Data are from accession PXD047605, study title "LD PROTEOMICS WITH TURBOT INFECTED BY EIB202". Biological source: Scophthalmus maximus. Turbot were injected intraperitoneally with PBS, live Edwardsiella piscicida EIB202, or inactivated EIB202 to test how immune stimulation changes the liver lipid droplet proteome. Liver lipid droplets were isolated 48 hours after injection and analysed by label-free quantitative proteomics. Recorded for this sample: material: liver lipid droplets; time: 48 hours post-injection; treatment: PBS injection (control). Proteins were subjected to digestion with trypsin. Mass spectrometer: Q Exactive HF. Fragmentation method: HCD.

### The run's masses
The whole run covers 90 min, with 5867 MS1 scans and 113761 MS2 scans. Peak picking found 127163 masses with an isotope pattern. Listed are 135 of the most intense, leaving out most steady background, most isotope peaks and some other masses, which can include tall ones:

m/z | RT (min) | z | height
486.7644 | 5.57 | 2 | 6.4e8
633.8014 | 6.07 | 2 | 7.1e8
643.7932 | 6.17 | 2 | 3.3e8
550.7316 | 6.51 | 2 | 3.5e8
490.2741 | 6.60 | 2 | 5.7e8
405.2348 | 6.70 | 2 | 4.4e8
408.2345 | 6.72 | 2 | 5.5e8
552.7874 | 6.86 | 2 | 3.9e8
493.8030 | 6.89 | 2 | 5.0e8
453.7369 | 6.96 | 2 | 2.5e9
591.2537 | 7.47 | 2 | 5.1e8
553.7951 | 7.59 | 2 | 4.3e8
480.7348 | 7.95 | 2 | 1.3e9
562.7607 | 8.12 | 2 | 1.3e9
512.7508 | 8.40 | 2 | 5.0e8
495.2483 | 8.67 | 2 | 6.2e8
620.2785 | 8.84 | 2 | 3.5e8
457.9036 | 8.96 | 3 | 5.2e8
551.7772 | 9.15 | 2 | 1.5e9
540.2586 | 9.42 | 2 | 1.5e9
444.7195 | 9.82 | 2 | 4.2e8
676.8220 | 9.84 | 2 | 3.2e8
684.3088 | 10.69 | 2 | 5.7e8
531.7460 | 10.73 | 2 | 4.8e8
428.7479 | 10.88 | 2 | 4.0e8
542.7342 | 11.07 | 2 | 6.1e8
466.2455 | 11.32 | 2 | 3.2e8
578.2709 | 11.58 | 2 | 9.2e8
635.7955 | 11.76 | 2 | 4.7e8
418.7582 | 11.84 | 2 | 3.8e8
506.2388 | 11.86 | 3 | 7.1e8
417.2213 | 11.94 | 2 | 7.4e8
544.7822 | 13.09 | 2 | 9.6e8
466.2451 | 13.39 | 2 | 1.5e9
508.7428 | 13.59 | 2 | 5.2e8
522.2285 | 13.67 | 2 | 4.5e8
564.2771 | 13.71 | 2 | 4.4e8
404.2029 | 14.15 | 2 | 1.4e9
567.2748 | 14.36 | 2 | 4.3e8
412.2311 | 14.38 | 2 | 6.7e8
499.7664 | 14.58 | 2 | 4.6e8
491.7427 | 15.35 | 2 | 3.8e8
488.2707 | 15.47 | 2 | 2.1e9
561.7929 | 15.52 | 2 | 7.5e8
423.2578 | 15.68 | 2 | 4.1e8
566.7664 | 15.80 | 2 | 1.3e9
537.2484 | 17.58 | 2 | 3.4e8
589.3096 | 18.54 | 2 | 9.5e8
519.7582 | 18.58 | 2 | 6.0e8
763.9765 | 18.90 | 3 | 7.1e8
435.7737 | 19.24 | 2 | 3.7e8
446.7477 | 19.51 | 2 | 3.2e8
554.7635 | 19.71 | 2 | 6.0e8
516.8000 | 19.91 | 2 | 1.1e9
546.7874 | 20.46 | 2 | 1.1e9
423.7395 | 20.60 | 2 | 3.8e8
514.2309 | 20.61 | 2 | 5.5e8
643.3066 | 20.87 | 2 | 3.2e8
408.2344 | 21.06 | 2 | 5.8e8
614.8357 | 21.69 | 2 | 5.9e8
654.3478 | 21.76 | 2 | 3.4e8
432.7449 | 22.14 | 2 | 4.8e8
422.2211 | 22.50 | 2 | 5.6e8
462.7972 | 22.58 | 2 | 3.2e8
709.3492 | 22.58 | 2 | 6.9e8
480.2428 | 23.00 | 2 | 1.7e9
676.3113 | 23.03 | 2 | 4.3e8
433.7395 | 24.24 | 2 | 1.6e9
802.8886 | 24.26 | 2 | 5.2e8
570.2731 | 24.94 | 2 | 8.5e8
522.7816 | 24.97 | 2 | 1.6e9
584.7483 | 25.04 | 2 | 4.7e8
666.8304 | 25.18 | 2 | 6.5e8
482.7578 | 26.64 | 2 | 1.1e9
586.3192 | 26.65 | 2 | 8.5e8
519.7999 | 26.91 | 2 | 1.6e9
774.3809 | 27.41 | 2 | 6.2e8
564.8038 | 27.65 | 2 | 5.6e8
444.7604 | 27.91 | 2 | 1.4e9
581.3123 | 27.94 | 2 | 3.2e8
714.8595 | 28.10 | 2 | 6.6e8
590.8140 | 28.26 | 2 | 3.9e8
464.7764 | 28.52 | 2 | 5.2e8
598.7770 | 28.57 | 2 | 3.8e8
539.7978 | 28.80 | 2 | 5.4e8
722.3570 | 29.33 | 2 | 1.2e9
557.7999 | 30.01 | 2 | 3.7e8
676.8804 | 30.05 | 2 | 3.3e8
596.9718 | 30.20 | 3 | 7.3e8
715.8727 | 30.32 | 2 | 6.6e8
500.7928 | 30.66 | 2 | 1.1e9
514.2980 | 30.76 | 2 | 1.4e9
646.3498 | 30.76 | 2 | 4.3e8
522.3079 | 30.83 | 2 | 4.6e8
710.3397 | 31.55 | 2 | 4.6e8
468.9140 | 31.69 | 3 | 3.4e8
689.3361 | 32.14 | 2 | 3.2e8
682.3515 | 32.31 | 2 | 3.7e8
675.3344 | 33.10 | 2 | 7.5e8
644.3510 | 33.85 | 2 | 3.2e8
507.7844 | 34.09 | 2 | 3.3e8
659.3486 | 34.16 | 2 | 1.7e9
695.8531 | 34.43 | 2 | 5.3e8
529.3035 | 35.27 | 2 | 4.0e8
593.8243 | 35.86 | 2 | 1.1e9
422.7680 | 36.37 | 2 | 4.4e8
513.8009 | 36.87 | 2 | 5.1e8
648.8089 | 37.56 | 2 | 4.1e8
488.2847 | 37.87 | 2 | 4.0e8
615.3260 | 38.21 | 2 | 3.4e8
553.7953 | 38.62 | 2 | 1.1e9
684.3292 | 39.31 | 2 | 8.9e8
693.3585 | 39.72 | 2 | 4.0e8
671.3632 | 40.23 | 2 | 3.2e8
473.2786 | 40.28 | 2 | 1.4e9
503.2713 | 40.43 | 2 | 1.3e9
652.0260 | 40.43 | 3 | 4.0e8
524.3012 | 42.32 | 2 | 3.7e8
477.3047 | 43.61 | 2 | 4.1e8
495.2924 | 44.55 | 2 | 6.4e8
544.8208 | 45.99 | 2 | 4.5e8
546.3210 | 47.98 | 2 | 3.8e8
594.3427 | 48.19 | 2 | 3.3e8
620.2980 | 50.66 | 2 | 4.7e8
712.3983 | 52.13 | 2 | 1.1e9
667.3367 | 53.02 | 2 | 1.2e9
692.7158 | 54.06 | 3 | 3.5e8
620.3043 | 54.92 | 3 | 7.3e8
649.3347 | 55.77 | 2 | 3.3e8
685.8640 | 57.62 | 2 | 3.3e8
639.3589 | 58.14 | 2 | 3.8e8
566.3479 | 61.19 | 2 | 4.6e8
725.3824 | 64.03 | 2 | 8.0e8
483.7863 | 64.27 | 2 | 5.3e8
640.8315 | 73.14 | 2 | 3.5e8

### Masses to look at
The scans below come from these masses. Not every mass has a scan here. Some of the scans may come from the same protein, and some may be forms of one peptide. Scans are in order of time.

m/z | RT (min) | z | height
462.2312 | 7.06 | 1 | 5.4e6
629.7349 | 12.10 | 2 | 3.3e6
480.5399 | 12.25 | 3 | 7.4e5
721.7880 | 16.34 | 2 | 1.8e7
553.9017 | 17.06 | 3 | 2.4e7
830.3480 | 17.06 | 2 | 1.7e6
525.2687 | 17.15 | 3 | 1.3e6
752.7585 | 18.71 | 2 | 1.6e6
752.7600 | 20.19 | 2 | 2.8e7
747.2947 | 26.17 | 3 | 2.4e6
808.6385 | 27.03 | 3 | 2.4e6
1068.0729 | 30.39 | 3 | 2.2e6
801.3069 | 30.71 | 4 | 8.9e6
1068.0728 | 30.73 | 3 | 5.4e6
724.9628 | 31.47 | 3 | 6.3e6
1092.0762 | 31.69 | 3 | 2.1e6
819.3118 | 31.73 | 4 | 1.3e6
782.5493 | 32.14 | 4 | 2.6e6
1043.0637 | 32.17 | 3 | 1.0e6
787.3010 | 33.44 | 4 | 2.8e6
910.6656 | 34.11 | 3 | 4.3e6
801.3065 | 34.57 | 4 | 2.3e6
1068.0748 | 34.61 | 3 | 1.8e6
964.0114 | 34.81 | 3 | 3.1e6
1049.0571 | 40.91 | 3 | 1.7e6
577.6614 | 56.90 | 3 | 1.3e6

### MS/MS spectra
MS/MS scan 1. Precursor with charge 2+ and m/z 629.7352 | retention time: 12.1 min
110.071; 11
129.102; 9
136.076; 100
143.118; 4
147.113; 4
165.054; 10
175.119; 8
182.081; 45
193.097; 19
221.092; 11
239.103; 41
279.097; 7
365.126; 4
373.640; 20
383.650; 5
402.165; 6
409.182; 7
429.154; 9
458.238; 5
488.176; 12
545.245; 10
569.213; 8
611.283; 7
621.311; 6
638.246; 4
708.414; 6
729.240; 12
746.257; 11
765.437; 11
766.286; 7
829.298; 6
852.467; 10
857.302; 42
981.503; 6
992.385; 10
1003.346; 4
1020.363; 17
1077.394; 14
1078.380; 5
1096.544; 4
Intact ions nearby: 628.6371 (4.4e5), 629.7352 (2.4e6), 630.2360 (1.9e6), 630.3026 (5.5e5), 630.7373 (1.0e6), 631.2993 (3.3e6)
Assignments: 182.08 = y1 +Y; 239.10 = y2 +G; 402.17 = y3 +Y; 409.18 = b4; 569.21 = b5 +C(cam); 729.24 = b6 +C(cam); 365.13 = b6 2+; 857.30 = b7 +Q; 429.15 = b7 2+; 1020.36 = b8 +Y; 1077.39 = b9 +G; 221.09 = y2-H2O; 1003.35 = b8-NH3; 110.07 = immonium H; 136.08 = immonium Y
Putative IDs:
#1 DGVHC(cam)C(cam)QYGY	very high, 99%
Protein: Granulins domain-containing protein (LOC118292178, A0A8D3APB7)

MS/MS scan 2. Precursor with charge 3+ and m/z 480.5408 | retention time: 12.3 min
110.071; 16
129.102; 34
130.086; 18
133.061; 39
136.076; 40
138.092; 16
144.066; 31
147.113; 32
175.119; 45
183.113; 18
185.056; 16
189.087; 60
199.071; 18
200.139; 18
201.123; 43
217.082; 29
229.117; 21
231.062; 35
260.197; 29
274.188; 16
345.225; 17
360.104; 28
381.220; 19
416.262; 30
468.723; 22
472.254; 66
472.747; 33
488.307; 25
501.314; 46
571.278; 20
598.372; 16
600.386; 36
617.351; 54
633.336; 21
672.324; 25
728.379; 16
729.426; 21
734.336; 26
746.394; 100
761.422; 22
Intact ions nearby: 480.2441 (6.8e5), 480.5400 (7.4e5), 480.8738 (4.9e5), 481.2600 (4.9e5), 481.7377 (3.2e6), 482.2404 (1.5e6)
Assignments: 175.12 = y1 +R; 274.19 = y2 +V; 571.28 = y4 +HC(cam); 672.32 = y5 +T; 468.72 = y7 2+ +TY; 110.07 = immonium H; 136.08 = immonium Y
Putative IDs:
#1 DC(cam)DLTYTHC(cam)VR	moderate, 80%
Protein: Granulins domain-containing protein (LOC118292178, A0A8D3APB7), if the peptide is right

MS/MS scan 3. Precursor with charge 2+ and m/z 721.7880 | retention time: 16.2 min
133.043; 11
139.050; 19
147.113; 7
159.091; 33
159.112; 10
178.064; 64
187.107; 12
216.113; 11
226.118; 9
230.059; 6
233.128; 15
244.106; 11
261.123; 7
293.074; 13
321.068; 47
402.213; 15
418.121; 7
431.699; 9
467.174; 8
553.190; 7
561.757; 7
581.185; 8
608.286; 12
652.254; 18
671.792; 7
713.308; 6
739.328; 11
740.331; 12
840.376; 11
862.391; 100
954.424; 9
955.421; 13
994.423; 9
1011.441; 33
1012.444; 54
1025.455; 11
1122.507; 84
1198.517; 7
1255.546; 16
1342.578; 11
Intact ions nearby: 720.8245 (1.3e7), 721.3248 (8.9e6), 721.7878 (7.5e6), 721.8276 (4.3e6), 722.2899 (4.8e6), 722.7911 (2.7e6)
Assignments: 147.11 = y1 +K; 467.17 = y3 +C(cam)C(cam); 652.25 = y5 +GQ; 862.39 = y7 +PL; 431.70 = y7 2+; 1025.46 = y8 +Y; 1122.51 = y9 +P; 561.76 = y9 2+; 321.07 = b2 +C(cam)C(cam); 418.12 = b3 +P; 581.19 = b4 +Y; 133.04 = a1; 293.07 = a2; 553.19 = a4; 233.13 = int. PY-CO; 261.12 = int. PY
Putative IDs:
#1 C(cam)C(cam)PYPLGQC(cam)C(cam)K	very high, 99%
Protein: Granulins domain-containing protein (LOC118292178, A0A8D3APB7)

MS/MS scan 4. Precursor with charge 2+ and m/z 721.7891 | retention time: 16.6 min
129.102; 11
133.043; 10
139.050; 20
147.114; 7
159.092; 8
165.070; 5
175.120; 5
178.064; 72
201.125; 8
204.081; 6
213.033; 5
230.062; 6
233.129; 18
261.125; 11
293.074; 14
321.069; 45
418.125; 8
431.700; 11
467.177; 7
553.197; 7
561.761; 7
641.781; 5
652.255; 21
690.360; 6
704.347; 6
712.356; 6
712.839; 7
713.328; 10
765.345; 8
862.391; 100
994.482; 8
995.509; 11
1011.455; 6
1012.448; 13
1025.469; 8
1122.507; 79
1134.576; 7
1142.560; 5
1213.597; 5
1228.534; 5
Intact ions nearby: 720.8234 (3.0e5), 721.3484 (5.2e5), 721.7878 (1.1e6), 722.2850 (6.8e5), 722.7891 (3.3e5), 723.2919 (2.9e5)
The same precursor as scan 3 and at about the same time. Shared peaks include scan 3's y1, y3, y5, y7, y7 2+, y8, y9 and y9 2+.
Assignments: 147.11 = y1 +K; 467.18 = y3 +C(cam)C(cam); 652.26 = y5 +GQ; 765.35 = y6 +L; 862.39 = y7 +P; 431.70 = y7 2+; 1025.47 = y8 +Y; 1122.51 = y9 +P; 561.76 = y9 2+; 641.78 = y10 2+ +C(cam); 321.07 = b2 +C(cam)C(cam); 418.13 = b3 +P; 129.10 = y1-H2O; 133.04 = a1; 293.07 = a2; 233.13 = int. PY-CO; 261.13 = int. PY
Putative IDs:
#1 C(cam)C(cam)PYPLGQC(cam)C(cam)K	very high, 99%
Protein: Granulins domain-containing protein (LOC118292178, A0A8D3APB7)

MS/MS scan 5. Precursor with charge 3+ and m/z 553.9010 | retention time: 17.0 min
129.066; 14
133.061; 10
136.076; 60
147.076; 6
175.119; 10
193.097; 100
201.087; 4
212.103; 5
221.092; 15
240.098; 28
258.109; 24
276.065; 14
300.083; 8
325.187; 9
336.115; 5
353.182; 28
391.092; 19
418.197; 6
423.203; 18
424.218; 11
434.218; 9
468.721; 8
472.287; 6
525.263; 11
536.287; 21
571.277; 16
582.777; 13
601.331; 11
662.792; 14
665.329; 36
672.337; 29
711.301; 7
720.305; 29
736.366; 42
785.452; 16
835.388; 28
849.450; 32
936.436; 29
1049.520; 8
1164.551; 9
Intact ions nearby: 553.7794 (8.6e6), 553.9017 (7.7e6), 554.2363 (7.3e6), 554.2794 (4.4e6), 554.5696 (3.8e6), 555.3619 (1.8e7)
Assignments: 175.12 = y1 +R; 434.22 = y3 +C(cam)V; 571.28 = y4 +H; 835.39 = y6 +YT; 418.20 = y6 2+; 936.44 = y7 +T; 468.72 = y7 2+; 1049.52 = y8 +L; 525.26 = y8 2+; 1164.55 = y9 +D; 582.78 = y9 2+; 662.79 = y10 2+ +C(cam); 720.31 = y11 2+ +D; 221.09 = b2 +GY; 336.12 = b3 +D; 711.30 = y11-H2O 2+; 193.10 = a2; 276.07 = int. DC(cam); 391.09 = int. DC(cam)D; 136.08 = immonium Y
Putative IDs:
#1 GYDC(cam)DLTYTHC(cam)VR	very high, 99%
Protein: Granulins domain-containing protein (LOC118292178, A0A8D3APB7)

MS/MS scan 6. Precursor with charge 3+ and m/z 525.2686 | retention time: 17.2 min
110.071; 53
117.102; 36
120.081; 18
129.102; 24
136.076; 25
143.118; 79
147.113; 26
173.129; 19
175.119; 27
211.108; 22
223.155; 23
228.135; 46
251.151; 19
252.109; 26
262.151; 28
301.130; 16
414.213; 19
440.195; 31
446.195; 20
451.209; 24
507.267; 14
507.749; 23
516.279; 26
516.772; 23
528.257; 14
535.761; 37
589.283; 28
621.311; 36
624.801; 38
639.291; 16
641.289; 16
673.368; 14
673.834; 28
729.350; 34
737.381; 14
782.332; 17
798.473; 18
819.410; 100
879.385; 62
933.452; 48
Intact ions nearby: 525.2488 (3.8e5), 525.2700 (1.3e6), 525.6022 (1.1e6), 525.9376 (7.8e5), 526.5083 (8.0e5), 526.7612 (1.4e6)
Assignments: 175.12 = y1 +R; 507.27 = y4 +NAF; 621.31 = y5 +N; 819.41 = y7 +PT; 933.45 = y8 +N; 535.76 = y9 2+ +H; 673.83 = y11 2+ +IY; 228.14 = b2 +VQ; 729.35 = y12-NH3 2+; 211.11 = b2-NH3; 252.11 = int. HN; 301.13 = int. YH; 414.21 = int. IYH; 528.26 = int. IYHN; 110.07 = immonium H; 120.08 = immonium F; 136.08 = immonium Y
Putative IDs:
#1 VQIYHNPTNNAFR	very high, 99%
Protein: Vasodilator-stimulated phosphoprotein (SMAX5B_000712, A0A2U9B659)

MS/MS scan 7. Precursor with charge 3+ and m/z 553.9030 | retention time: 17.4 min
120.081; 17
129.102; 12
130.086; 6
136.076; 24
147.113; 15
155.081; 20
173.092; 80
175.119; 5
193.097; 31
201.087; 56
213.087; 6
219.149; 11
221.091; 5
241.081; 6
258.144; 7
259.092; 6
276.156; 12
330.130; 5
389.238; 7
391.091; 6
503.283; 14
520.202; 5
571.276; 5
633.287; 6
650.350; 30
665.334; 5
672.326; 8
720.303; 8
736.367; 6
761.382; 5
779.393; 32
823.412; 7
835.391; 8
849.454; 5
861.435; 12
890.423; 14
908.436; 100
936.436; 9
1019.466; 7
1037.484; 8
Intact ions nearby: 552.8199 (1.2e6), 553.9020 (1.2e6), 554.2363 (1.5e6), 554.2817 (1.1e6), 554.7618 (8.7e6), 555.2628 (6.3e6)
The same precursor as scan 5 and at about the same time. Recurring here: scan 5's b2, y1, y4, y6, y7 and y11 2+.
Assignments: 175.12 = y1 +R; 571.28 = y4 +HC(cam)V; 672.33 = y5 +T; 835.39 = y6 +Y; 936.44 = y7 +T; 720.30 = y11 2+; 221.09 = b2 +GY; 193.10 = a2; 136.08 = immonium Y
Putative IDs:
#1 GYDC(cam)DLTYTHC(cam)VR	high, 95%
Protein: Granulins domain-containing protein (LOC118292178, A0A8D3APB7)

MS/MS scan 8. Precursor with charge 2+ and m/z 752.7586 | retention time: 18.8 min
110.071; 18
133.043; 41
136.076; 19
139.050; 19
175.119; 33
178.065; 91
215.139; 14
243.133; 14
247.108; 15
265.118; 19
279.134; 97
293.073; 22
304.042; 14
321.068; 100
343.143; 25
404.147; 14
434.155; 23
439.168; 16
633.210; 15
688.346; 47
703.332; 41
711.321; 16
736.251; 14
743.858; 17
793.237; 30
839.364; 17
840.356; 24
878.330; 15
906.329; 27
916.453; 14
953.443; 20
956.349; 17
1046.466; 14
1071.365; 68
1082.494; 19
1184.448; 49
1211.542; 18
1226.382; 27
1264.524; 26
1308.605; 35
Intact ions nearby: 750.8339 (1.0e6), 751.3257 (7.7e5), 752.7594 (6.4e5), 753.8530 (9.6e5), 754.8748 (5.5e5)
Assignments: 279.13 = y2 +PY; 439.17 = y3 +C(cam); 736.25 = y5 +HC(cam); 956.35 = y7 +GY; 1071.37 = y8 +D; 1184.45 = y9 +L; 321.07 = b2 +C(cam)C(cam); 434.16 = b3 +L; 906.33 = b7; 1226.38 = b9 +C(cam)C(cam); 133.04 = a1; 293.07 = a2; 878.33 = a7; 110.07 = immonium H; 136.08 = immonium Y
Putative IDs:
#1 C(cam)C(cam)LDGYHC(cam)C(cam)PY	very high, 99%
Protein: Granulins domain-containing protein (LOC118292178, A0A8D3APB7)

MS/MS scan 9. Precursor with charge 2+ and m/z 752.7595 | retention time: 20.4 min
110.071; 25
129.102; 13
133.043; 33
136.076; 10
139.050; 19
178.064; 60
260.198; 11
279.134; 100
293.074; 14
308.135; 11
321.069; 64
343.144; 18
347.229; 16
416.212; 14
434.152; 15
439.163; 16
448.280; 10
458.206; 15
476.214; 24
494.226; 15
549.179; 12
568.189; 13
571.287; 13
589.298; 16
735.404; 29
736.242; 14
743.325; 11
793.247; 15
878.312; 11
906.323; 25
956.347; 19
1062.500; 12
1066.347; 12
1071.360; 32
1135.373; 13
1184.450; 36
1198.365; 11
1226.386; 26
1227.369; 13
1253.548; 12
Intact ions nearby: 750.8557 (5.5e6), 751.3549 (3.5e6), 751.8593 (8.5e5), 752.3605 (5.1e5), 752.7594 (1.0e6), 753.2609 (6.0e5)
The same precursor as scan 8, but 2 min later. The peaks in common include scan 8's b3, b7, b9, y2, y3, y7, y8 and y9.
Assignments: 279.13 = y2 +PY; 439.16 = y3 +C(cam); 956.35 = y7; 1071.36 = y8 +D; 1184.45 = y9 +L; 321.07 = b2 +C(cam)C(cam); 434.15 = b3 +L; 549.18 = b4 +D; 906.32 = b7 +GYH; 1066.35 = b8 +C(cam); 1226.39 = b9 +C(cam); 133.04 = a1; 293.07 = a2; 110.07 = immonium H; 136.08 = immonium Y
Putative IDs:
#1 C(cam)C(cam)LDGYHC(cam)C(cam)PY	very high, 99%
Protein: Granulins domain-containing protein (LOC118292178, A0A8D3APB7)

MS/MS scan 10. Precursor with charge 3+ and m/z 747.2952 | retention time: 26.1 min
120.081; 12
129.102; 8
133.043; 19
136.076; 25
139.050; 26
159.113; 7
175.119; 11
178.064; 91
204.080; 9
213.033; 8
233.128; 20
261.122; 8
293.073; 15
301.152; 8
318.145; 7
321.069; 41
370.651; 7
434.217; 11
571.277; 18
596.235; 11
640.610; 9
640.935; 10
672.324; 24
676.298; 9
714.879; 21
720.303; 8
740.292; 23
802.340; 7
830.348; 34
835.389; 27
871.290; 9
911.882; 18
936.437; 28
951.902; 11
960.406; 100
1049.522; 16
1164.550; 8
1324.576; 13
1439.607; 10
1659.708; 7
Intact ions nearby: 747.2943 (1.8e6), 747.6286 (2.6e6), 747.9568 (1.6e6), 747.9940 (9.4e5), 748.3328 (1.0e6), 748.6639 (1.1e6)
Against scan 7, the neutral mass is about 580.18 Da heavier. Recurring here: that scan's y1, y4, y5, y6, y7 and y11 2+.
Assignments: 175.12 = y1 +R; 434.22 = y3 +C(cam)V; 571.28 = y4 +H; 672.32 = y5 +T; 835.39 = y6 +Y; 936.44 = y7 +T; 1049.52 = y8 +L; 1164.55 = y9 +D; 1324.58 = y10 +C(cam); 1439.61 = y11 +D; 720.30 = y11 2+; 830.35 = y13 2+ +GY; 911.88 = y14 2+ +Y; 960.41 = y15 2+ +P; 640.61 = y15 3+; 321.07 = b2 +C(cam)C(cam); 951.90 = y15-NH3 2+; 133.04 = a1; 293.07 = a2; 233.13 = int. PY-CO; 261.12 = int. PY; 318.15 = int. PYG; 596.24 = int. PYGYD; 136.08 = immonium Y
Putative IDs:
#1 C(cam)C(cam)PYGYDC(cam)DLTYTHC(cam)VR	very high, 99%
Protein: Granulins domain-containing protein (LOC118292178, A0A8D3APB7)

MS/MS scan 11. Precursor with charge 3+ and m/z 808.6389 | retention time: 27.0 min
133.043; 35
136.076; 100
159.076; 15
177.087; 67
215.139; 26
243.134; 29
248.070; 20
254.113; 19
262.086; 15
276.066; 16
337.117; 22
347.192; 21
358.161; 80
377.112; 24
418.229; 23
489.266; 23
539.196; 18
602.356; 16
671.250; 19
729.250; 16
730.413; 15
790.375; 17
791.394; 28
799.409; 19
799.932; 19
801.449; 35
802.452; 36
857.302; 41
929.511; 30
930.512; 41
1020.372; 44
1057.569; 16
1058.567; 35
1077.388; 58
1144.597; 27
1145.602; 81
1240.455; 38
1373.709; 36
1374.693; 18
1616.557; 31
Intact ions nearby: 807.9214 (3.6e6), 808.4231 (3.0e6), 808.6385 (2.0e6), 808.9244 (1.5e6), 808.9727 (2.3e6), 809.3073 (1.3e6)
Against scan 1, the neutral mass is about 1165.44 Da heavier. The peaks in common include that scan's b6, b7, b8 and b9.
Assignments: 177.09 = y2 +TG; 337.12 = y3 +C(cam); 729.25 = b6; 857.30 = b7 +Q; 1020.37 = b8 +Y; 1077.39 = b9 +G; 539.20 = b9 2+; 1240.46 = b10 +Y; 671.25 = b11 2+ +T; 1616.56 = b13 +C(cam)D; 159.08 = y2-H2O; 254.11 = b3-H2O; 377.11 = int. TC(cam)D; 133.04 = immonium C(cam); 136.08 = immonium Y
Putative IDs:
#1 DGVHC(cam)C(cam)QYGYTC(cam)DPSSLSC(cam)TG	high, 90%
Protein: Granulins domain-containing protein (LOC118292178, A0A8D3APB7)

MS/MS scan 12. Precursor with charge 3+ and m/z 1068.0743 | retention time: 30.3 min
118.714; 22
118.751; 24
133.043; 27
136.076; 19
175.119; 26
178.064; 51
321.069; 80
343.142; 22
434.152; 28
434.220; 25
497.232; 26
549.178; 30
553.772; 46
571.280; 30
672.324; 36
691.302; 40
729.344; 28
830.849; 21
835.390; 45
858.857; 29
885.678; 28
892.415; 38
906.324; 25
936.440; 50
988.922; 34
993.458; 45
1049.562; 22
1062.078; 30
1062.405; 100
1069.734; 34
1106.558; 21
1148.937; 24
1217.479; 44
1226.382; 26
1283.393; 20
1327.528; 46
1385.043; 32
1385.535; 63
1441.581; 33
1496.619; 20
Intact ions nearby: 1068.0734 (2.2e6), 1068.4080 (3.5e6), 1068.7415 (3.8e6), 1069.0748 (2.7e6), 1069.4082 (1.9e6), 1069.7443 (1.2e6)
Assignments: no ion series assigned
Putative IDs: no peptide assigned

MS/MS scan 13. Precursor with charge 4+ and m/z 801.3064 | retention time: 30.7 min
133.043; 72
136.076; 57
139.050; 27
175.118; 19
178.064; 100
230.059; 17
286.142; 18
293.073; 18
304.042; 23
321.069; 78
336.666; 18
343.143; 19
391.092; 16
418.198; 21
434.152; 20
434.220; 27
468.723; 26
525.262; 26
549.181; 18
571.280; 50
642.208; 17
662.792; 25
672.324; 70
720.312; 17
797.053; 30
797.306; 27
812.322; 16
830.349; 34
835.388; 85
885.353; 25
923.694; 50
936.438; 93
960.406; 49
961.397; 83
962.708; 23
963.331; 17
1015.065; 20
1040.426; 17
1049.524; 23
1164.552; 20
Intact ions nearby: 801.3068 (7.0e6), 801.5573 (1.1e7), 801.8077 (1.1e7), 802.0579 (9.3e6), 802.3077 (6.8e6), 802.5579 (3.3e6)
Relative to scan 10, the neutral mass is about 962.33 Da heavier. The peaks in common include scan 10's y5, y6, y7, y8, y9, y11 2+, y13 2+ and y15 2+. Shifted by that mass, divided by the ion's charge: scan 10's y15 3+ to 961.40 (y22 3+ here).
Assignments: 175.12 = y1 +R; 434.22 = y3 +C(cam)V; 571.28 = y4 +H; 286.14 = y4 2+; 672.32 = y5 +T; 336.67 = y5 2+; 835.39 = y6 +Y; 418.20 = y6 2+; 936.44 = y7 +T; 468.72 = y7 2+; 1049.52 = y8 +L; 525.26 = y8 2+; 1164.55 = y9 +D; 662.79 = y10 2+ +C(cam); 720.31 = y11 2+ +D; 830.35 = y13 2+ +GY; 960.41 = y15 2+ +PY; 1040.43 = y16 2+ +C(cam); 885.35 = y20 3+; 923.69 = y21 3+ +D; 961.40 = y22 3+ +L; 321.07 = b2 +C(cam)C(cam); 434.15 = b3 +L; 549.18 = b4 +D; 642.21 = b9 2+; 133.04 = a1; 293.07 = a2; 797.05 = precursor-NH3 4+; 391.09 = int. DC(cam)D; 136.08 = immonium Y; 797.31 = precursor-NH3 4+ 13C
Putative IDs:
#1 C(cam)C(cam)LDGYH(cam)C(cam)C(cam)PYGYDC(cam)DLTYTHC(cam)VR	moderate, 70%
Protein: Granulins domain-containing protein (LOC118292178, A0A8D3APB7), if the peptide is right

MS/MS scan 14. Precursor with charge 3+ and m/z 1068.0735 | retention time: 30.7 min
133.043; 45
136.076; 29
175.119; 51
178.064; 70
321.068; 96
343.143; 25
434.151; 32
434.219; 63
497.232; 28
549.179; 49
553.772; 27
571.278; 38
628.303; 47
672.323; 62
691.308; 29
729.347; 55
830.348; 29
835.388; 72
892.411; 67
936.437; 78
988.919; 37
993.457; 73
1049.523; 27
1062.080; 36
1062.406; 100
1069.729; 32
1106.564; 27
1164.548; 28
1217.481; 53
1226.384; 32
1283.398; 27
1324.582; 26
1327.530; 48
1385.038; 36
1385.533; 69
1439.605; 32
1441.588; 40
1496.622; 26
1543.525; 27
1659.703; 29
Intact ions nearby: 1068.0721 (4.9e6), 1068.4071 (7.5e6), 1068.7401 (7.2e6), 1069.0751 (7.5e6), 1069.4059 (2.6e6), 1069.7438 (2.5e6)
Assignments: 175.12 = y1 +R; 434.22 = y3 +C(cam)V; 571.28 = y4 +H; 672.32 = y5 +T; 835.39 = y6 +Y; 936.44 = y7 +T; 1049.52 = y8 +L; 1164.55 = y9 +D; 1324.58 = y10 +C(cam); 1496.62 = y11 +D(cam); 1659.70 = y12 +Y; 830.35 = y12 2+; 988.92 = y15 2+ +PYG; 1217.48 = y18 2+ +HC(cam)C(cam); 1327.53 = y20 2+ +GY; 1385.04 = y21 2+ +D; 1441.59 = y22 2+ +L; 321.07 = b2 +C(cam)C(cam); 434.15 = b3 +L; 549.18 = b4 +D; 1226.38 = b9; 1543.53 = b12 +PYG; 133.04 = a1; 1062.08 = precursor-H2O 3+; 1062.41 = precursor-NH3 3+; 136.08 = immonium Y; 1385.53 = y21 2+ 13C
Putative IDs:
#1 C(cam)C(cam)LDGYHC(cam)C(cam)PYGYD(cam)C(cam)DLTYTHC(cam)VR	very low, 30%
#2 C(cam)C(cam)LDGYH(cam)C(cam)C(cam)PYGYDC(cam)DLTYTHC(cam)VR	very low, 10%
The peaks do not settle the modification site.
Protein: Granulins domain-containing protein (LOC118292178, A0A8D3APB7), if the peptide is right

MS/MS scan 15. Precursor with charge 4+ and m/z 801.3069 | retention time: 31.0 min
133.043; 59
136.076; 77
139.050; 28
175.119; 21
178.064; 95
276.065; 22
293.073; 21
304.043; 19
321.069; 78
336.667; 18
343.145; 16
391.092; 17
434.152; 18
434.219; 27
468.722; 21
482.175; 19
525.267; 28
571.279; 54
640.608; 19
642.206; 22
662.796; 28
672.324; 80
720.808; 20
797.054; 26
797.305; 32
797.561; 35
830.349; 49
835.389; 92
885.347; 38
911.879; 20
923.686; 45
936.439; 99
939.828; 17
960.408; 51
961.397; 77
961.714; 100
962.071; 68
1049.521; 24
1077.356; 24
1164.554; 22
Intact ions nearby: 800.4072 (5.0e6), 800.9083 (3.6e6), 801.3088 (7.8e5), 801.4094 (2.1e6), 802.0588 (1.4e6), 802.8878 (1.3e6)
Compared with scan 10, this peptide measures about 962.33 Da heavier. Recurring here: scan 10's y6, y7, y8, y9, y13 2+, y14 2+, y15 2+ and y15 3+.
Assignments: 175.12 = y1 +R; 434.22 = y3 +C(cam)V; 571.28 = y4 +H; 672.32 = y5 +T; 336.67 = y5 2+; 835.39 = y6 +Y; 936.44 = y7 +T; 468.72 = y7 2+; 1049.52 = y8 +L; 525.27 = y8 2+; 1164.55 = y9 +D; 662.80 = y10 2+ +C(cam); 830.35 = y13 2+ +GYD; 911.88 = y14 2+ +Y; 960.41 = y15 2+ +P; 640.61 = y15 3+; 885.35 = y20 3+; 961.40 = y22 3+ +LD; 321.07 = b2 +C(cam)C(cam); 434.15 = b3 +L; 482.18 = b7 2+; 642.21 = b9 2+ +C(cam)C(cam); 939.83 = b14 2+; 1077.36 = b16 2+ +C(cam)D; 133.04 = a1; 293.07 = a2; 797.05 = precursor-NH3 4+; 276.07 = int. DC(cam); 391.09 = int. DC(cam)D; 136.08 = immonium Y; 797.31 = precursor-NH3 4+ 13C; 797.56 = precursor-NH3 4+ 13C2
Putative IDs:
#1 C(cam)C(cam)LDGYH(cam)C(cam)C(cam)PYGYDC(cam)DLTYTHC(cam)VR	moderate, 65%
#2 C(cam)C(cam)LD(cam)GYHC(cam)C(cam)PYGYDC(cam)DLTYTHC(cam)VR	very low, 10%
The peaks do not settle the modification site.
Protein: Granulins domain-containing protein (LOC118292178, A0A8D3APB7), if the peptide is right

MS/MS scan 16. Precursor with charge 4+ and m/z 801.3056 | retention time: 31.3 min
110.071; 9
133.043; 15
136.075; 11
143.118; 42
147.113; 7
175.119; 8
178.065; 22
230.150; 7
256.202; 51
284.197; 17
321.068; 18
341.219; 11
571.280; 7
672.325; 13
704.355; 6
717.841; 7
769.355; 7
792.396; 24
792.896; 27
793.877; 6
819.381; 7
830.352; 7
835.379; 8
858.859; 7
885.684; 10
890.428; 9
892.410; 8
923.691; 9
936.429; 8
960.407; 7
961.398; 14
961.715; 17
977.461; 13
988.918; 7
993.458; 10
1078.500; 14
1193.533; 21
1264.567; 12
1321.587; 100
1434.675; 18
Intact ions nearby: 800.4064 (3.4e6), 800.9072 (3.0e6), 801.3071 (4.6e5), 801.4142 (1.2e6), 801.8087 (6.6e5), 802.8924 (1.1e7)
Assignments: 175.12 = y1 +R; 571.28 = y4 +HC(cam)V; 672.33 = y5 +T; 936.43 = y7 +TY; 830.35 = y12 2+; 858.86 = y13 2+ +G; 988.92 = y15 2+ +PY; 923.69 = y21 3+; 321.07 = b2 +C(cam)C(cam); 133.04 = a1; 110.07 = immonium H; 136.08 = immonium Y
Putative IDs:
#1 C(cam)C(cam)LDGYHC(cam)C(cam)PYGYDC(cam)D(cam)LTYTHC(cam)VR	very low, 10%
#2 C(cam)C(cam)LDGYHC(cam)C(cam)PYGYD(cam)C(cam)DLTYTHC(cam)VR	very low, 10%
#3 C(cam)C(cam)LDGYH(cam)C(cam)C(cam)PYGYDC(cam)DLTYTHC(cam)VR	very low, 10%
The peaks do not settle the modification site.
Protein: Granulins domain-containing protein (LOC118292178, A0A8D3APB7), if the peptide is right

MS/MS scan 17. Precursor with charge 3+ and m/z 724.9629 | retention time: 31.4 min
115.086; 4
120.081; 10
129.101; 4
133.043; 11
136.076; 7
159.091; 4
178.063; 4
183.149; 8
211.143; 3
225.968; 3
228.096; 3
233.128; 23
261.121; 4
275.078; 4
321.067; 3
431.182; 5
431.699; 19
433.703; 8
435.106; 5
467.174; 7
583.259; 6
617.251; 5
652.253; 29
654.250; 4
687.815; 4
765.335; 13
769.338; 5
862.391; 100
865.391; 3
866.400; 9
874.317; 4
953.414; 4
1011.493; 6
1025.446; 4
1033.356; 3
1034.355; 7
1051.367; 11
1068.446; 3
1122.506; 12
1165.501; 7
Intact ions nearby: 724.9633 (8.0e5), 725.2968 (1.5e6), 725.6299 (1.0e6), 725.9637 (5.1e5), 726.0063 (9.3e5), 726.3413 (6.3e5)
Relative to scan 4, this peptide measures about 730.30 Da heavier. Shared peaks include that scan's y3, y5, y6, y7, y7 2+, y8 and y9. Shifted by that mass: that scan's b2 to 1051.37 (b9 here).
Assignments: 467.17 = y3 +C(cam)C(cam)K; 652.25 = y5 +GQ; 765.34 = y6 +L; 862.39 = y7 +P; 431.70 = y7 2+; 1025.45 = y8 +Y; 1122.51 = y9 +P; 431.18 = b5; 1051.37 = b9; 129.10 = y1-H2O; 228.10 = b3-H2O; 874.32 = b8-NH3; 1033.36 = b9-H2O; 1034.36 = b9-NH3; 183.15 = int. PL-CO; 211.14 = int. PL; 233.13 = int. PY-CO; 261.12 = int. PY; 275.08 = int. NC(cam); 321.07 = int. C(cam)C(cam); 133.04 = immonium C(cam); 136.08 = immonium Y; 159.09 = immonium W
Putative IDs:
#1 GSTGQWNC(cam)C(cam)PYPLGQC(cam)C(cam)K	high, 90%
Protein: Granulins domain-containing protein (LOC118292178, A0A8D3APB7)

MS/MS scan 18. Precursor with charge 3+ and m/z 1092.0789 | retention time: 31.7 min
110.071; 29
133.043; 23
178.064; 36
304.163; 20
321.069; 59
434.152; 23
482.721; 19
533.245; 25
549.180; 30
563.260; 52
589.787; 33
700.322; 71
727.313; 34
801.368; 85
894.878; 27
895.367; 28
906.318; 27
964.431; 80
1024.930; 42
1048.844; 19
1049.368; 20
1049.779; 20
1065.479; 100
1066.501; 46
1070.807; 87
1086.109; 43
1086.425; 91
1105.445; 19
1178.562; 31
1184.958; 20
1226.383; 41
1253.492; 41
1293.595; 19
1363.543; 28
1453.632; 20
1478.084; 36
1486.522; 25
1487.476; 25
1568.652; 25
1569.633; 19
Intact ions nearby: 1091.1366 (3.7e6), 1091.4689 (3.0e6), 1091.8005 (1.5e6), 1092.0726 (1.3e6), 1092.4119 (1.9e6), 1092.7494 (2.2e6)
Compared with scan 9, the neutral mass is about 1769.71 Da heavier. Recurring here: that scan's b2, b3, b4, b7 and b9.
Assignments: 304.16 = y2 +RE; 563.26 = y4 +C(cam)V; 700.32 = y5 +H; 801.37 = y6 +T; 964.43 = y7 +Y; 482.72 = y7 2+; 1065.48 = y8 +T; 533.25 = y8 2+; 1178.56 = y9 +L; 589.79 = y9 2+; 1293.60 = y10 +D; 1453.63 = y11 +C(cam); 727.31 = y11 2+; 1568.65 = y12 +D; 894.88 = y14 2+ +GY; 1024.93 = y16 2+ +PY; 1184.96 = y18 2+ +C(cam)C(cam); 1253.49 = y19 2+ +H; 1363.54 = y21 2+ +GY; 321.07 = b2 +C(cam)C(cam); 434.15 = b3 +L; 549.18 = b4 +D; 906.32 = b7 +GYH; 1226.38 = b9 +C(cam)C(cam); 1486.52 = b11 +PY; 1048.84 = b16 2+; 133.04 = a1; 110.07 = immonium H
Putative IDs:
#1 C(cam)C(cam)LDGYHC(cam)C(cam)PYGYDC(cam)DLTYTHC(cam)VRE	very high, 99%
Protein: Granulins domain-containing protein (LOC118292178, A0A8D3APB7)

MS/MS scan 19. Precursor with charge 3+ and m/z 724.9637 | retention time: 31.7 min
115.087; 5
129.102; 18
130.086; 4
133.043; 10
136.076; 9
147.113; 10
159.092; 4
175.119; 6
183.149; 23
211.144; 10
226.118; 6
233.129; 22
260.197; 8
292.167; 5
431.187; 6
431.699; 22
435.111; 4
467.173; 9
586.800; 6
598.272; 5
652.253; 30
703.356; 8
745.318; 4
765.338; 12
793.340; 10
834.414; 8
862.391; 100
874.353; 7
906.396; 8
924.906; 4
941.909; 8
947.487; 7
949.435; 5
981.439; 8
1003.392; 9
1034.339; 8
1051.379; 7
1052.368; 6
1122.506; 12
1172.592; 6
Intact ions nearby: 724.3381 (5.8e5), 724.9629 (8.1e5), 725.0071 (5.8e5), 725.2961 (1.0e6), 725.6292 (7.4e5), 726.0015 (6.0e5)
The same precursor as scan 17 and at about the same time. Shared peaks include that scan's b5, b9, y3, y5, y6, y7, y7 2+ and y9.
Assignments: 147.11 = y1 +K; 467.17 = y3 +C(cam)C(cam); 652.25 = y5 +GQ; 765.34 = y6 +L; 862.39 = y7 +P; 431.70 = y7 2+; 1122.51 = y9 +PY; 431.19 = b5; 1051.38 = b9; 129.10 = y1-H2O; 130.09 = y1-NH3; 1034.34 = b9-NH3; 183.15 = int. PL-CO; 211.14 = int. PL; 435.11 = int. NC(cam)C(cam); 133.04 = immonium C(cam); 136.08 = immonium Y; 159.09 = immonium W
Putative IDs:
#1 GSTGQWNC(cam)C(cam)PYPLGQC(cam)C(cam)K	high, 90%
Protein: Granulins domain-containing protein (LOC118292178, A0A8D3APB7)

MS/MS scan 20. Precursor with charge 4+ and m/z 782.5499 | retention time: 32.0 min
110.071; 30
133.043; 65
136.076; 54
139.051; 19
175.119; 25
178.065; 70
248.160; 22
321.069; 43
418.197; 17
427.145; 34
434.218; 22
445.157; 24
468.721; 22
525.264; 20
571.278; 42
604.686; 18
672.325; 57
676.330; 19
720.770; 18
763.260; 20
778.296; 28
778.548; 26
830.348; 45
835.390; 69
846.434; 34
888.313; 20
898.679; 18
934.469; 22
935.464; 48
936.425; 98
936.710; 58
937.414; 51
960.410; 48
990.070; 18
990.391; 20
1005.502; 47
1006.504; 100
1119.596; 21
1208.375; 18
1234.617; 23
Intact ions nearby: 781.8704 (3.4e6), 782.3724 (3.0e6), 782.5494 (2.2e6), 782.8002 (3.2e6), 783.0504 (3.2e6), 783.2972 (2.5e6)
Relative to scan 10, the neutral mass is about 887.31 Da heavier. Recurring here: that scan's b2, y1, y3, y4, y5, y6, y13 2+ and y15 2+.
Assignments: 175.12 = y1 +R; 434.22 = y3 +C(cam)V; 571.28 = y4 +H; 672.33 = y5 +T; 835.39 = y6 +Y; 418.20 = y6 2+; 468.72 = y7 2+ +T; 525.26 = y8 2+ +L; 830.35 = y13 2+; 960.41 = y15 2+ +PY; 898.68 = y21 3+; 321.07 = b2 +C(cam)C(cam); 888.31 = b7; 1208.38 = b9 +C(cam)C(cam); 604.69 = b9 2+; 763.26 = b12 2+ +PYG; 133.04 = a1; 778.30 = precursor-NH3 4+; 110.07 = immonium H; 136.08 = immonium Y; 778.55 = precursor-NH3 4+ 13C
Putative IDs:
#1 C(cam)C(cam)LD(-h2o)GYHC(cam)C(cam)PYGYDC(cam)DLTYTHC(cam)VR	high, 85%
Protein: Granulins domain-containing protein (LOC118292178, A0A8D3APB7)

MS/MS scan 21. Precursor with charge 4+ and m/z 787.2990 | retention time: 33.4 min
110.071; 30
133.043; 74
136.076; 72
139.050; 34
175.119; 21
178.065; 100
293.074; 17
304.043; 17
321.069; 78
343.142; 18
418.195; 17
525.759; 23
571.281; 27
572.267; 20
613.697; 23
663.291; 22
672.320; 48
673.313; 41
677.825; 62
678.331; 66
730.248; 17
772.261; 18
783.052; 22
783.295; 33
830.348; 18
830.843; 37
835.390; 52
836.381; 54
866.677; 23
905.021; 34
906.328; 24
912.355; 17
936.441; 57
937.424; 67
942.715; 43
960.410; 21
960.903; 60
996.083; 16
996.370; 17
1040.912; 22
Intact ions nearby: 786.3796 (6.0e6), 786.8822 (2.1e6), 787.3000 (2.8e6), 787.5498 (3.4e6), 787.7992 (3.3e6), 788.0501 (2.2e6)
Assignments: no ion series assigned
Putative IDs: unidentified

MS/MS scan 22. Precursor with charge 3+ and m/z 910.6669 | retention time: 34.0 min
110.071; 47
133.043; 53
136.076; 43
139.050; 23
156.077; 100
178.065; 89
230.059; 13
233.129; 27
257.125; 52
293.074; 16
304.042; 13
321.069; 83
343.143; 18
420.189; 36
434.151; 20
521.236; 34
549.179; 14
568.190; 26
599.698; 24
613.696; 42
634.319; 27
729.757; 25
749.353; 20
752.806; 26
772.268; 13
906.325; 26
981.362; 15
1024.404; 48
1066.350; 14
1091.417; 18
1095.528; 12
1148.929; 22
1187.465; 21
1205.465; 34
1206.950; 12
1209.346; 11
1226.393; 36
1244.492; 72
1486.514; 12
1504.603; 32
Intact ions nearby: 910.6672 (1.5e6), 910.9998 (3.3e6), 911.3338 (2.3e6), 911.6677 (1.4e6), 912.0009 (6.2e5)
Against scan 18, the neutral mass is about 544.24 Da lighter. Recurring here: that scan's b2, b3, b4, b7, b9 and b11. Shifted by that mass: scan 18's y6 to 257.13 (y2 here), y7 to 420.19 (y3 here), y8 to 521.24 (y4 here), y9 to 634.32 (y5 here), y10 to 749.35 (y6 here).
Assignments: 156.08 = y1 +H; 257.13 = y2 +T; 420.19 = y3 +Y; 521.24 = y4 +T; 634.32 = y5 +L; 749.35 = y6 +D; 1024.40 = y8 +DC(cam); 1187.47 = y9 +Y; 1244.49 = y10 +G; 1504.60 = y12 +PY; 752.81 = y12 2+; 981.36 = y15 2+ +HC(cam)C(cam); 1091.42 = y17 2+ +GY; 1148.93 = y18 2+ +D; 1205.47 = y19 2+ +L; 321.07 = b2 +C(cam)C(cam); 434.15 = b3 +L; 549.18 = b4 +D; 906.33 = b7 +GYH; 1066.35 = b8 +C(cam); 1226.39 = b9 +C(cam); 613.70 = b9 2+; 1486.51 = b11 +PY; 772.27 = b12 2+ +G; 133.04 = a1; 293.07 = a2; 110.07 = immonium H; 136.08 = immonium Y
Putative IDs:
#1 C(cam)C(cam)LDGYHC(cam)C(cam)PYGYDC(cam)DLTYTH	very high, 99%
Protein: Granulins domain-containing protein (LOC118292178, A0A8D3APB7)

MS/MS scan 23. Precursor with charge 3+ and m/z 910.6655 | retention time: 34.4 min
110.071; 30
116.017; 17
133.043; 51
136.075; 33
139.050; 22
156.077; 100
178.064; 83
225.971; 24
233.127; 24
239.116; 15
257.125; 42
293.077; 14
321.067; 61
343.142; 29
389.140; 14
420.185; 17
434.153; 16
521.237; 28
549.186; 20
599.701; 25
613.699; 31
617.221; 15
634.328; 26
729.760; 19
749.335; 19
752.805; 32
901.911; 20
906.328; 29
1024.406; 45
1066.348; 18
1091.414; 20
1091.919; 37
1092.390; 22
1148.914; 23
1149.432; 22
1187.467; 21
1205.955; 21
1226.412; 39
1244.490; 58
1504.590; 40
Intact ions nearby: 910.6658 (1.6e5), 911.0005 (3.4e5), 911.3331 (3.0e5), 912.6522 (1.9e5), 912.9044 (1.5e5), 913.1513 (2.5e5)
The same precursor as scan 22 and at about the same time. Shared peaks include that scan's y5, y8, y9, y10, y12, y12 2+, y17 2+ and y18 2+.
Assignments: 156.08 = y1 +H; 257.13 = y2 +T; 420.19 = y3 +Y; 521.24 = y4 +T; 634.33 = y5 +L; 749.34 = y6 +D; 1024.41 = y8 +DC(cam); 1187.47 = y9 +Y; 1244.49 = y10 +G; 1504.59 = y12 +PY; 752.81 = y12 2+; 1091.41 = y17 2+; 1148.91 = y18 2+ +D; 321.07 = b2 +C(cam)C(cam); 434.15 = b3 +L; 549.19 = b4 +D; 906.33 = b7 +GYH; 1066.35 = b8 +C(cam); 613.70 = b9 2+ +C(cam); 239.12 = y2-H2O; 133.04 = a1; 293.08 = a2; 110.07 = immonium H; 136.08 = immonium Y; 1091.92 = y17 2+ 13C
Putative IDs:
#1 C(cam)C(cam)LDGYHC(cam)C(cam)PYGYDC(cam)DLTYTH	very high, 99%
Protein: Granulins domain-containing protein (LOC118292178, A0A8D3APB7)

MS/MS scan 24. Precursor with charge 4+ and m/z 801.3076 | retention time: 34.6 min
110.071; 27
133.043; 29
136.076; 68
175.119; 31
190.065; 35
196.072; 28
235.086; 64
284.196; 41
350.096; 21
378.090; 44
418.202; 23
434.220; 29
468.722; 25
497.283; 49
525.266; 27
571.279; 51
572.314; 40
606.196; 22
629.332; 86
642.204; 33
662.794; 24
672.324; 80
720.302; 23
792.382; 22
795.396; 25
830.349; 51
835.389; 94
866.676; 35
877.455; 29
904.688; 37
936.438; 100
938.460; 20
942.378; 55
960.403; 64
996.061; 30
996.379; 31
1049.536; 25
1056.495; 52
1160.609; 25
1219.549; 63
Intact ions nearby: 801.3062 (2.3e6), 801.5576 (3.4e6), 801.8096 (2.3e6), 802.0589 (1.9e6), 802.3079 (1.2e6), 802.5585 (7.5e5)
Against scan 20, the neutral mass is about 75.03 Da heavier. Shared peaks include scan 20's y4, y5, y6, y6 2+, y7 2+, y8 2+, y13 2+ and y15 2+. Moved by the same mass, divided by the ion's charge: scan 20's b9 2+ to 642.20.
Assignments: 175.12 = y1 +R; 434.22 = y3 +C(cam)V; 571.28 = y4 +H; 672.32 = y5 +T; 835.39 = y6 +Y; 418.20 = y6 2+; 936.44 = y7 +T; 468.72 = y7 2+; 1049.54 = y8 +L; 525.27 = y8 2+; 662.79 = y10 2+ +C(cam)D; 720.30 = y11 2+ +D; 830.35 = y13 2+ +GY; 960.40 = y15 2+ +PY; 904.69 = y21 3+; 942.38 = y22 3+ +L; 378.09 = b2 +(cam)-C(cam)C(cam); 606.20 = b4 +LD; 642.20 = b9 2+; 190.07 = a1; 350.10 = a2; 110.07 = immonium H; 133.04 = immonium C(cam); 136.08 = immonium Y
Putative IDs:
#1 (cam)-C(cam)C(cam)LDGYHC(cam)C(cam)PYGYDC(cam)DLTYTHC(cam)VR	high, 90%
Protein: Granulins domain-containing protein (LOC118292178, A0A8D3APB7)

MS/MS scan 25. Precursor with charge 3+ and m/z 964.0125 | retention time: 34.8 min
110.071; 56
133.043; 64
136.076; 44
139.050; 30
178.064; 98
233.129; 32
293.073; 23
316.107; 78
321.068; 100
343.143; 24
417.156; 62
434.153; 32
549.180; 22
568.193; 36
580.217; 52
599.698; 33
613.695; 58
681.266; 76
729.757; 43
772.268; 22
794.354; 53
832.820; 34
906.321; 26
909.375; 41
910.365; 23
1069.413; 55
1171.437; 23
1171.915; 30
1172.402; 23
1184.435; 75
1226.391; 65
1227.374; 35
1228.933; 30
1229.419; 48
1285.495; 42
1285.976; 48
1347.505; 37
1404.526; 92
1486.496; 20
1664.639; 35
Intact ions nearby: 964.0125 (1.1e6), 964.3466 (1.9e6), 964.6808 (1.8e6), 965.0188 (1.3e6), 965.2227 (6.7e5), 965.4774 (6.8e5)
Relative to scan 22, this peptide measures about 160.04 Da heavier. Recurring here: that scan's b2, b3, b4, b7, b9, b9 2+, b11 and b12 2+. Shifted by that mass: scan 22's y1 to 316.11 (y2 here), y2 to 417.16 (y3 here), y3 to 580.22 (y4 here), y4 to 681.27 (y5 here), y5 to 794.35 (y6 here).
Assignments: 316.11 = y2 +HC(cam); 417.16 = y3 +T; 580.22 = y4 +Y; 681.27 = y5 +T; 794.35 = y6 +L; 909.38 = y7 +D; 1069.41 = y8 +C(cam); 1184.44 = y9 +D; 1347.51 = y10 +Y; 1404.53 = y11 +G; 1664.64 = y13 +PY; 832.82 = y13 2+; 1171.44 = y18 2+; 1228.93 = y19 2+ +D; 1285.50 = y20 2+ +L; 321.07 = b2 +C(cam)C(cam); 434.15 = b3 +L; 549.18 = b4 +D; 906.32 = b7 +GYH; 1226.39 = b9 +C(cam)C(cam); 613.70 = b9 2+; 1486.50 = b11 +PY; 772.27 = b12 2+ +G; 133.04 = a1; 293.07 = a2; 110.07 = immonium H; 136.08 = immonium Y
Putative IDs:
#1 C(cam)C(cam)LDGYHC(cam)C(cam)PYGYDC(cam)DLTYTHC(cam)	very high, 99%
Protein: Granulins domain-containing protein (LOC118292178, A0A8D3APB7)

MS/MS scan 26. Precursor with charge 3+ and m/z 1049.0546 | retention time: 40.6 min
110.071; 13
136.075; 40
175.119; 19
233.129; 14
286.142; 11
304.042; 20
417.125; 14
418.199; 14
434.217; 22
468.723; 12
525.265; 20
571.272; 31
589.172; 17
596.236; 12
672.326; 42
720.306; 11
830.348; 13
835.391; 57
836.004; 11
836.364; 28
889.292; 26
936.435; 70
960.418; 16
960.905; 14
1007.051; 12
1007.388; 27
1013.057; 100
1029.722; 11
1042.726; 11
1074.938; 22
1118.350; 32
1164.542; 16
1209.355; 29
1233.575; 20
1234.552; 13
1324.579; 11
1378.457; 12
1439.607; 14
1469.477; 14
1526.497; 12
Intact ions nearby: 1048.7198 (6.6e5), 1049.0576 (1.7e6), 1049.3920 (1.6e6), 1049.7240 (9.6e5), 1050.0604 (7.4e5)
Compared with scan 24, the neutral mass is about 57.06 Da lighter. The peaks in common include scan 24's y5, y6, y6 2+, y7, y7 2+, y8 2+, y11 2+ and y13 2+.
Assignments: 175.12 = y1 +R; 434.22 = y3 +C(cam)V; 571.27 = y4 +H; 286.14 = y4 2+; 672.33 = y5 +T; 835.39 = y6 +Y; 418.20 = y6 2+; 936.44 = y7 +T; 468.72 = y7 2+; 525.27 = y8 2+ +L; 1164.54 = y9 +D; 1324.58 = y10 +C(cam); 1439.61 = y11 +D; 720.31 = y11 2+; 830.35 = y13 2+ +GY; 596.24 = int. PYGYD; 110.07 = immonium H; 136.08 = immonium Y
Putative IDs:
#1 C(cam)C(cam)LDGYHC(cam)C(cam)PYGYDC(cam)DLTYTHC(cam)VR	high, 90%
Protein: Granulins domain-containing protein (LOC118292178, A0A8D3APB7)

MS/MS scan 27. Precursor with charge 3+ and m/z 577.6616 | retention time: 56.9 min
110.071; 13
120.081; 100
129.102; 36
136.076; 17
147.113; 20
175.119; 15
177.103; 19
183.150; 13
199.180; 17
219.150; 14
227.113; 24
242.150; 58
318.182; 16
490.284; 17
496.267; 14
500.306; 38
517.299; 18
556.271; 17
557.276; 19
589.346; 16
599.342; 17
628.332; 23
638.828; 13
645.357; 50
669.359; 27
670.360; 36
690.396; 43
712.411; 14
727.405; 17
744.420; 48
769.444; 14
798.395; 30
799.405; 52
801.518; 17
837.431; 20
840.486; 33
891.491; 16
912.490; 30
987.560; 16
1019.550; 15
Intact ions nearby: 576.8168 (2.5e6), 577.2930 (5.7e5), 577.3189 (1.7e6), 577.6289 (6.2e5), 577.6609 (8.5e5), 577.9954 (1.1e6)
Assignments: 147.11 = y1 +K; 517.30 = y4 +ELQ; 645.36 = y5 +Q; 744.42 = y6 +V; 891.49 = y7 +F; 1019.55 = y9 +GA; 599.34 = b5; 712.41 = b6 +I; 769.44 = b7 +G; 840.49 = b8 +A; 987.56 = b9 +F; 129.10 = y1-H2O; 628.33 = y5-NH3; 727.41 = y6-NH3; 242.15 = int. IGA; 120.08 = immonium F
Putative IDs:
#1 VKEEIIGAFVQELQK	very high, 99%
Protein: Vasodilator-stimulated phosphoprotein (SMAX5B_000712, A0A2U9B659)
Likely interfering peptide: GFLM(ox)TVIAMR (2+, m/z 577.81): 175.12 = y1; 318.18 = b3; 490.28 = y4; 589.35 = y5; 690.40 = y6; 837.43 = y7

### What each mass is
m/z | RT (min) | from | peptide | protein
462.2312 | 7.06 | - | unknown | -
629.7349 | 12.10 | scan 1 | DGVHC(cam)C(cam)QYGY | Granulins domain-containing protein (A0A8D3APB7)
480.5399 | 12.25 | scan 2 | DC(cam)DLTYTHC(cam)VR (uncertain) | Granulins domain-containing protein (A0A8D3APB7), if the peptide is right
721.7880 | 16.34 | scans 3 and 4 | C(cam)C(cam)PYPLGQC(cam)C(cam)K | Granulins domain-containing protein (A0A8D3APB7)
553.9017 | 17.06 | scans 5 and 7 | GYDC(cam)DLTYTHC(cam)VR | Granulins domain-containing protein (A0A8D3APB7)
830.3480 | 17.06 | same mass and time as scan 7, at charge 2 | GYDC(cam)DLTYTHC(cam)VR | Granulins domain-containing protein (A0A8D3APB7)
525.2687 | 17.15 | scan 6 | VQIYHNPTNNAFR | Vasodilator-stimulated phosphoprotein (A0A2U9B659)
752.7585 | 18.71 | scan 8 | C(cam)C(cam)LDGYHC(cam)C(cam)PY | Granulins domain-containing protein (A0A8D3APB7)
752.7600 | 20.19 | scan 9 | C(cam)C(cam)LDGYHC(cam)C(cam)PY | Granulins domain-containing protein (A0A8D3APB7)
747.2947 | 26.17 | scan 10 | C(cam)C(cam)PYGYDC(cam)DLTYTHC(cam)VR | Granulins domain-containing protein (A0A8D3APB7)
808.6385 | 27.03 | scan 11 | DGVHC(cam)C(cam)QYGYTC(cam)DPSSLSC(cam)TG | Granulins domain-containing protein (A0A8D3APB7)
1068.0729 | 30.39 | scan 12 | unknown | -
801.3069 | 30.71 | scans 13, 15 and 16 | C(cam)C(cam)LDGYH(cam)C(cam)C(cam)PYGYDC(cam)DLTYTHC(cam)VR (uncertain) | Granulins domain-containing protein (A0A8D3APB7), if the peptide is right
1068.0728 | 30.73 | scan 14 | C(cam)C(cam)LDGYHC(cam)C(cam)PYGYD(cam)C(cam)DLTYTHC(cam)VR (only a guess) | Granulins domain-containing protein (A0A8D3APB7), if the peptide is right
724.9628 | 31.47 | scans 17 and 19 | GSTGQWNC(cam)C(cam)PYPLGQC(cam)C(cam)K | Granulins domain-containing protein (A0A8D3APB7)
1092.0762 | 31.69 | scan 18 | C(cam)C(cam)LDGYHC(cam)C(cam)PYGYDC(cam)DLTYTHC(cam)VRE | Granulins domain-containing protein (A0A8D3APB7)
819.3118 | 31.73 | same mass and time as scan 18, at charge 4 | C(cam)C(cam)LDGYHC(cam)C(cam)PYGYDC(cam)DLTYTHC(cam)VRE | Granulins domain-containing protein (A0A8D3APB7)
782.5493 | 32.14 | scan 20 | C(cam)C(cam)LD(-h2o)GYHC(cam)C(cam)PYGYDC(cam)DLTYTHC(cam)VR | Granulins domain-containing protein (A0A8D3APB7)
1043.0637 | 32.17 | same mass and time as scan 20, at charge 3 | C(cam)C(cam)LD(-h2o)GYHC(cam)C(cam)PYGYDC(cam)DLTYTHC(cam)VR | Granulins domain-containing protein (A0A8D3APB7)
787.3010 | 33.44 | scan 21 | unknown | -
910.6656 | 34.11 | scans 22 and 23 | C(cam)C(cam)LDGYHC(cam)C(cam)PYGYDC(cam)DLTYTH | Granulins domain-containing protein (A0A8D3APB7)
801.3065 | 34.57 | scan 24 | (cam)-C(cam)C(cam)LDGYHC(cam)C(cam)PYGYDC(cam)DLTYTHC(cam)VR | Granulins domain-containing protein (A0A8D3APB7)
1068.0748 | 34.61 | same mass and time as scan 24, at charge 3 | (cam)-C(cam)C(cam)LDGYHC(cam)C(cam)PYGYDC(cam)DLTYTHC(cam)VR | Granulins domain-containing protein (A0A8D3APB7)
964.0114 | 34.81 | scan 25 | C(cam)C(cam)LDGYHC(cam)C(cam)PYGYDC(cam)DLTYTHC(cam) | Granulins domain-containing protein (A0A8D3APB7)
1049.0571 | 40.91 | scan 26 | C(cam)C(cam)LDGYHC(cam)C(cam)PYGYDC(cam)DLTYTHC(cam)VR | Granulins domain-containing protein (A0A8D3APB7)
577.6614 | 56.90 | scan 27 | VKEEIIGAFVQELQK | Vasodilator-stimulated phosphoprotein (A0A2U9B659)

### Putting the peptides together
- Scans 1, 3, 4, 5, 7, 8, 9, 10, 11, 17, 18, 19, 20, 22, 23, 24, 25 and 26: 11 peptides of Granulins domain-containing protein (LOC118292178, A0A8D3APB7). These scans cover residues 151-175 and 242-280 of its 296 residues. Scans 2, 13, 14, 15 and 16 may belong here too.
- Scans 6 and 27: 2 peptides of Vasodilator-stimulated phosphoprotein (SMAX5B_000712, A0A2U9B659). These scans cover residues 36-48 and 412-426 of its 429 residues.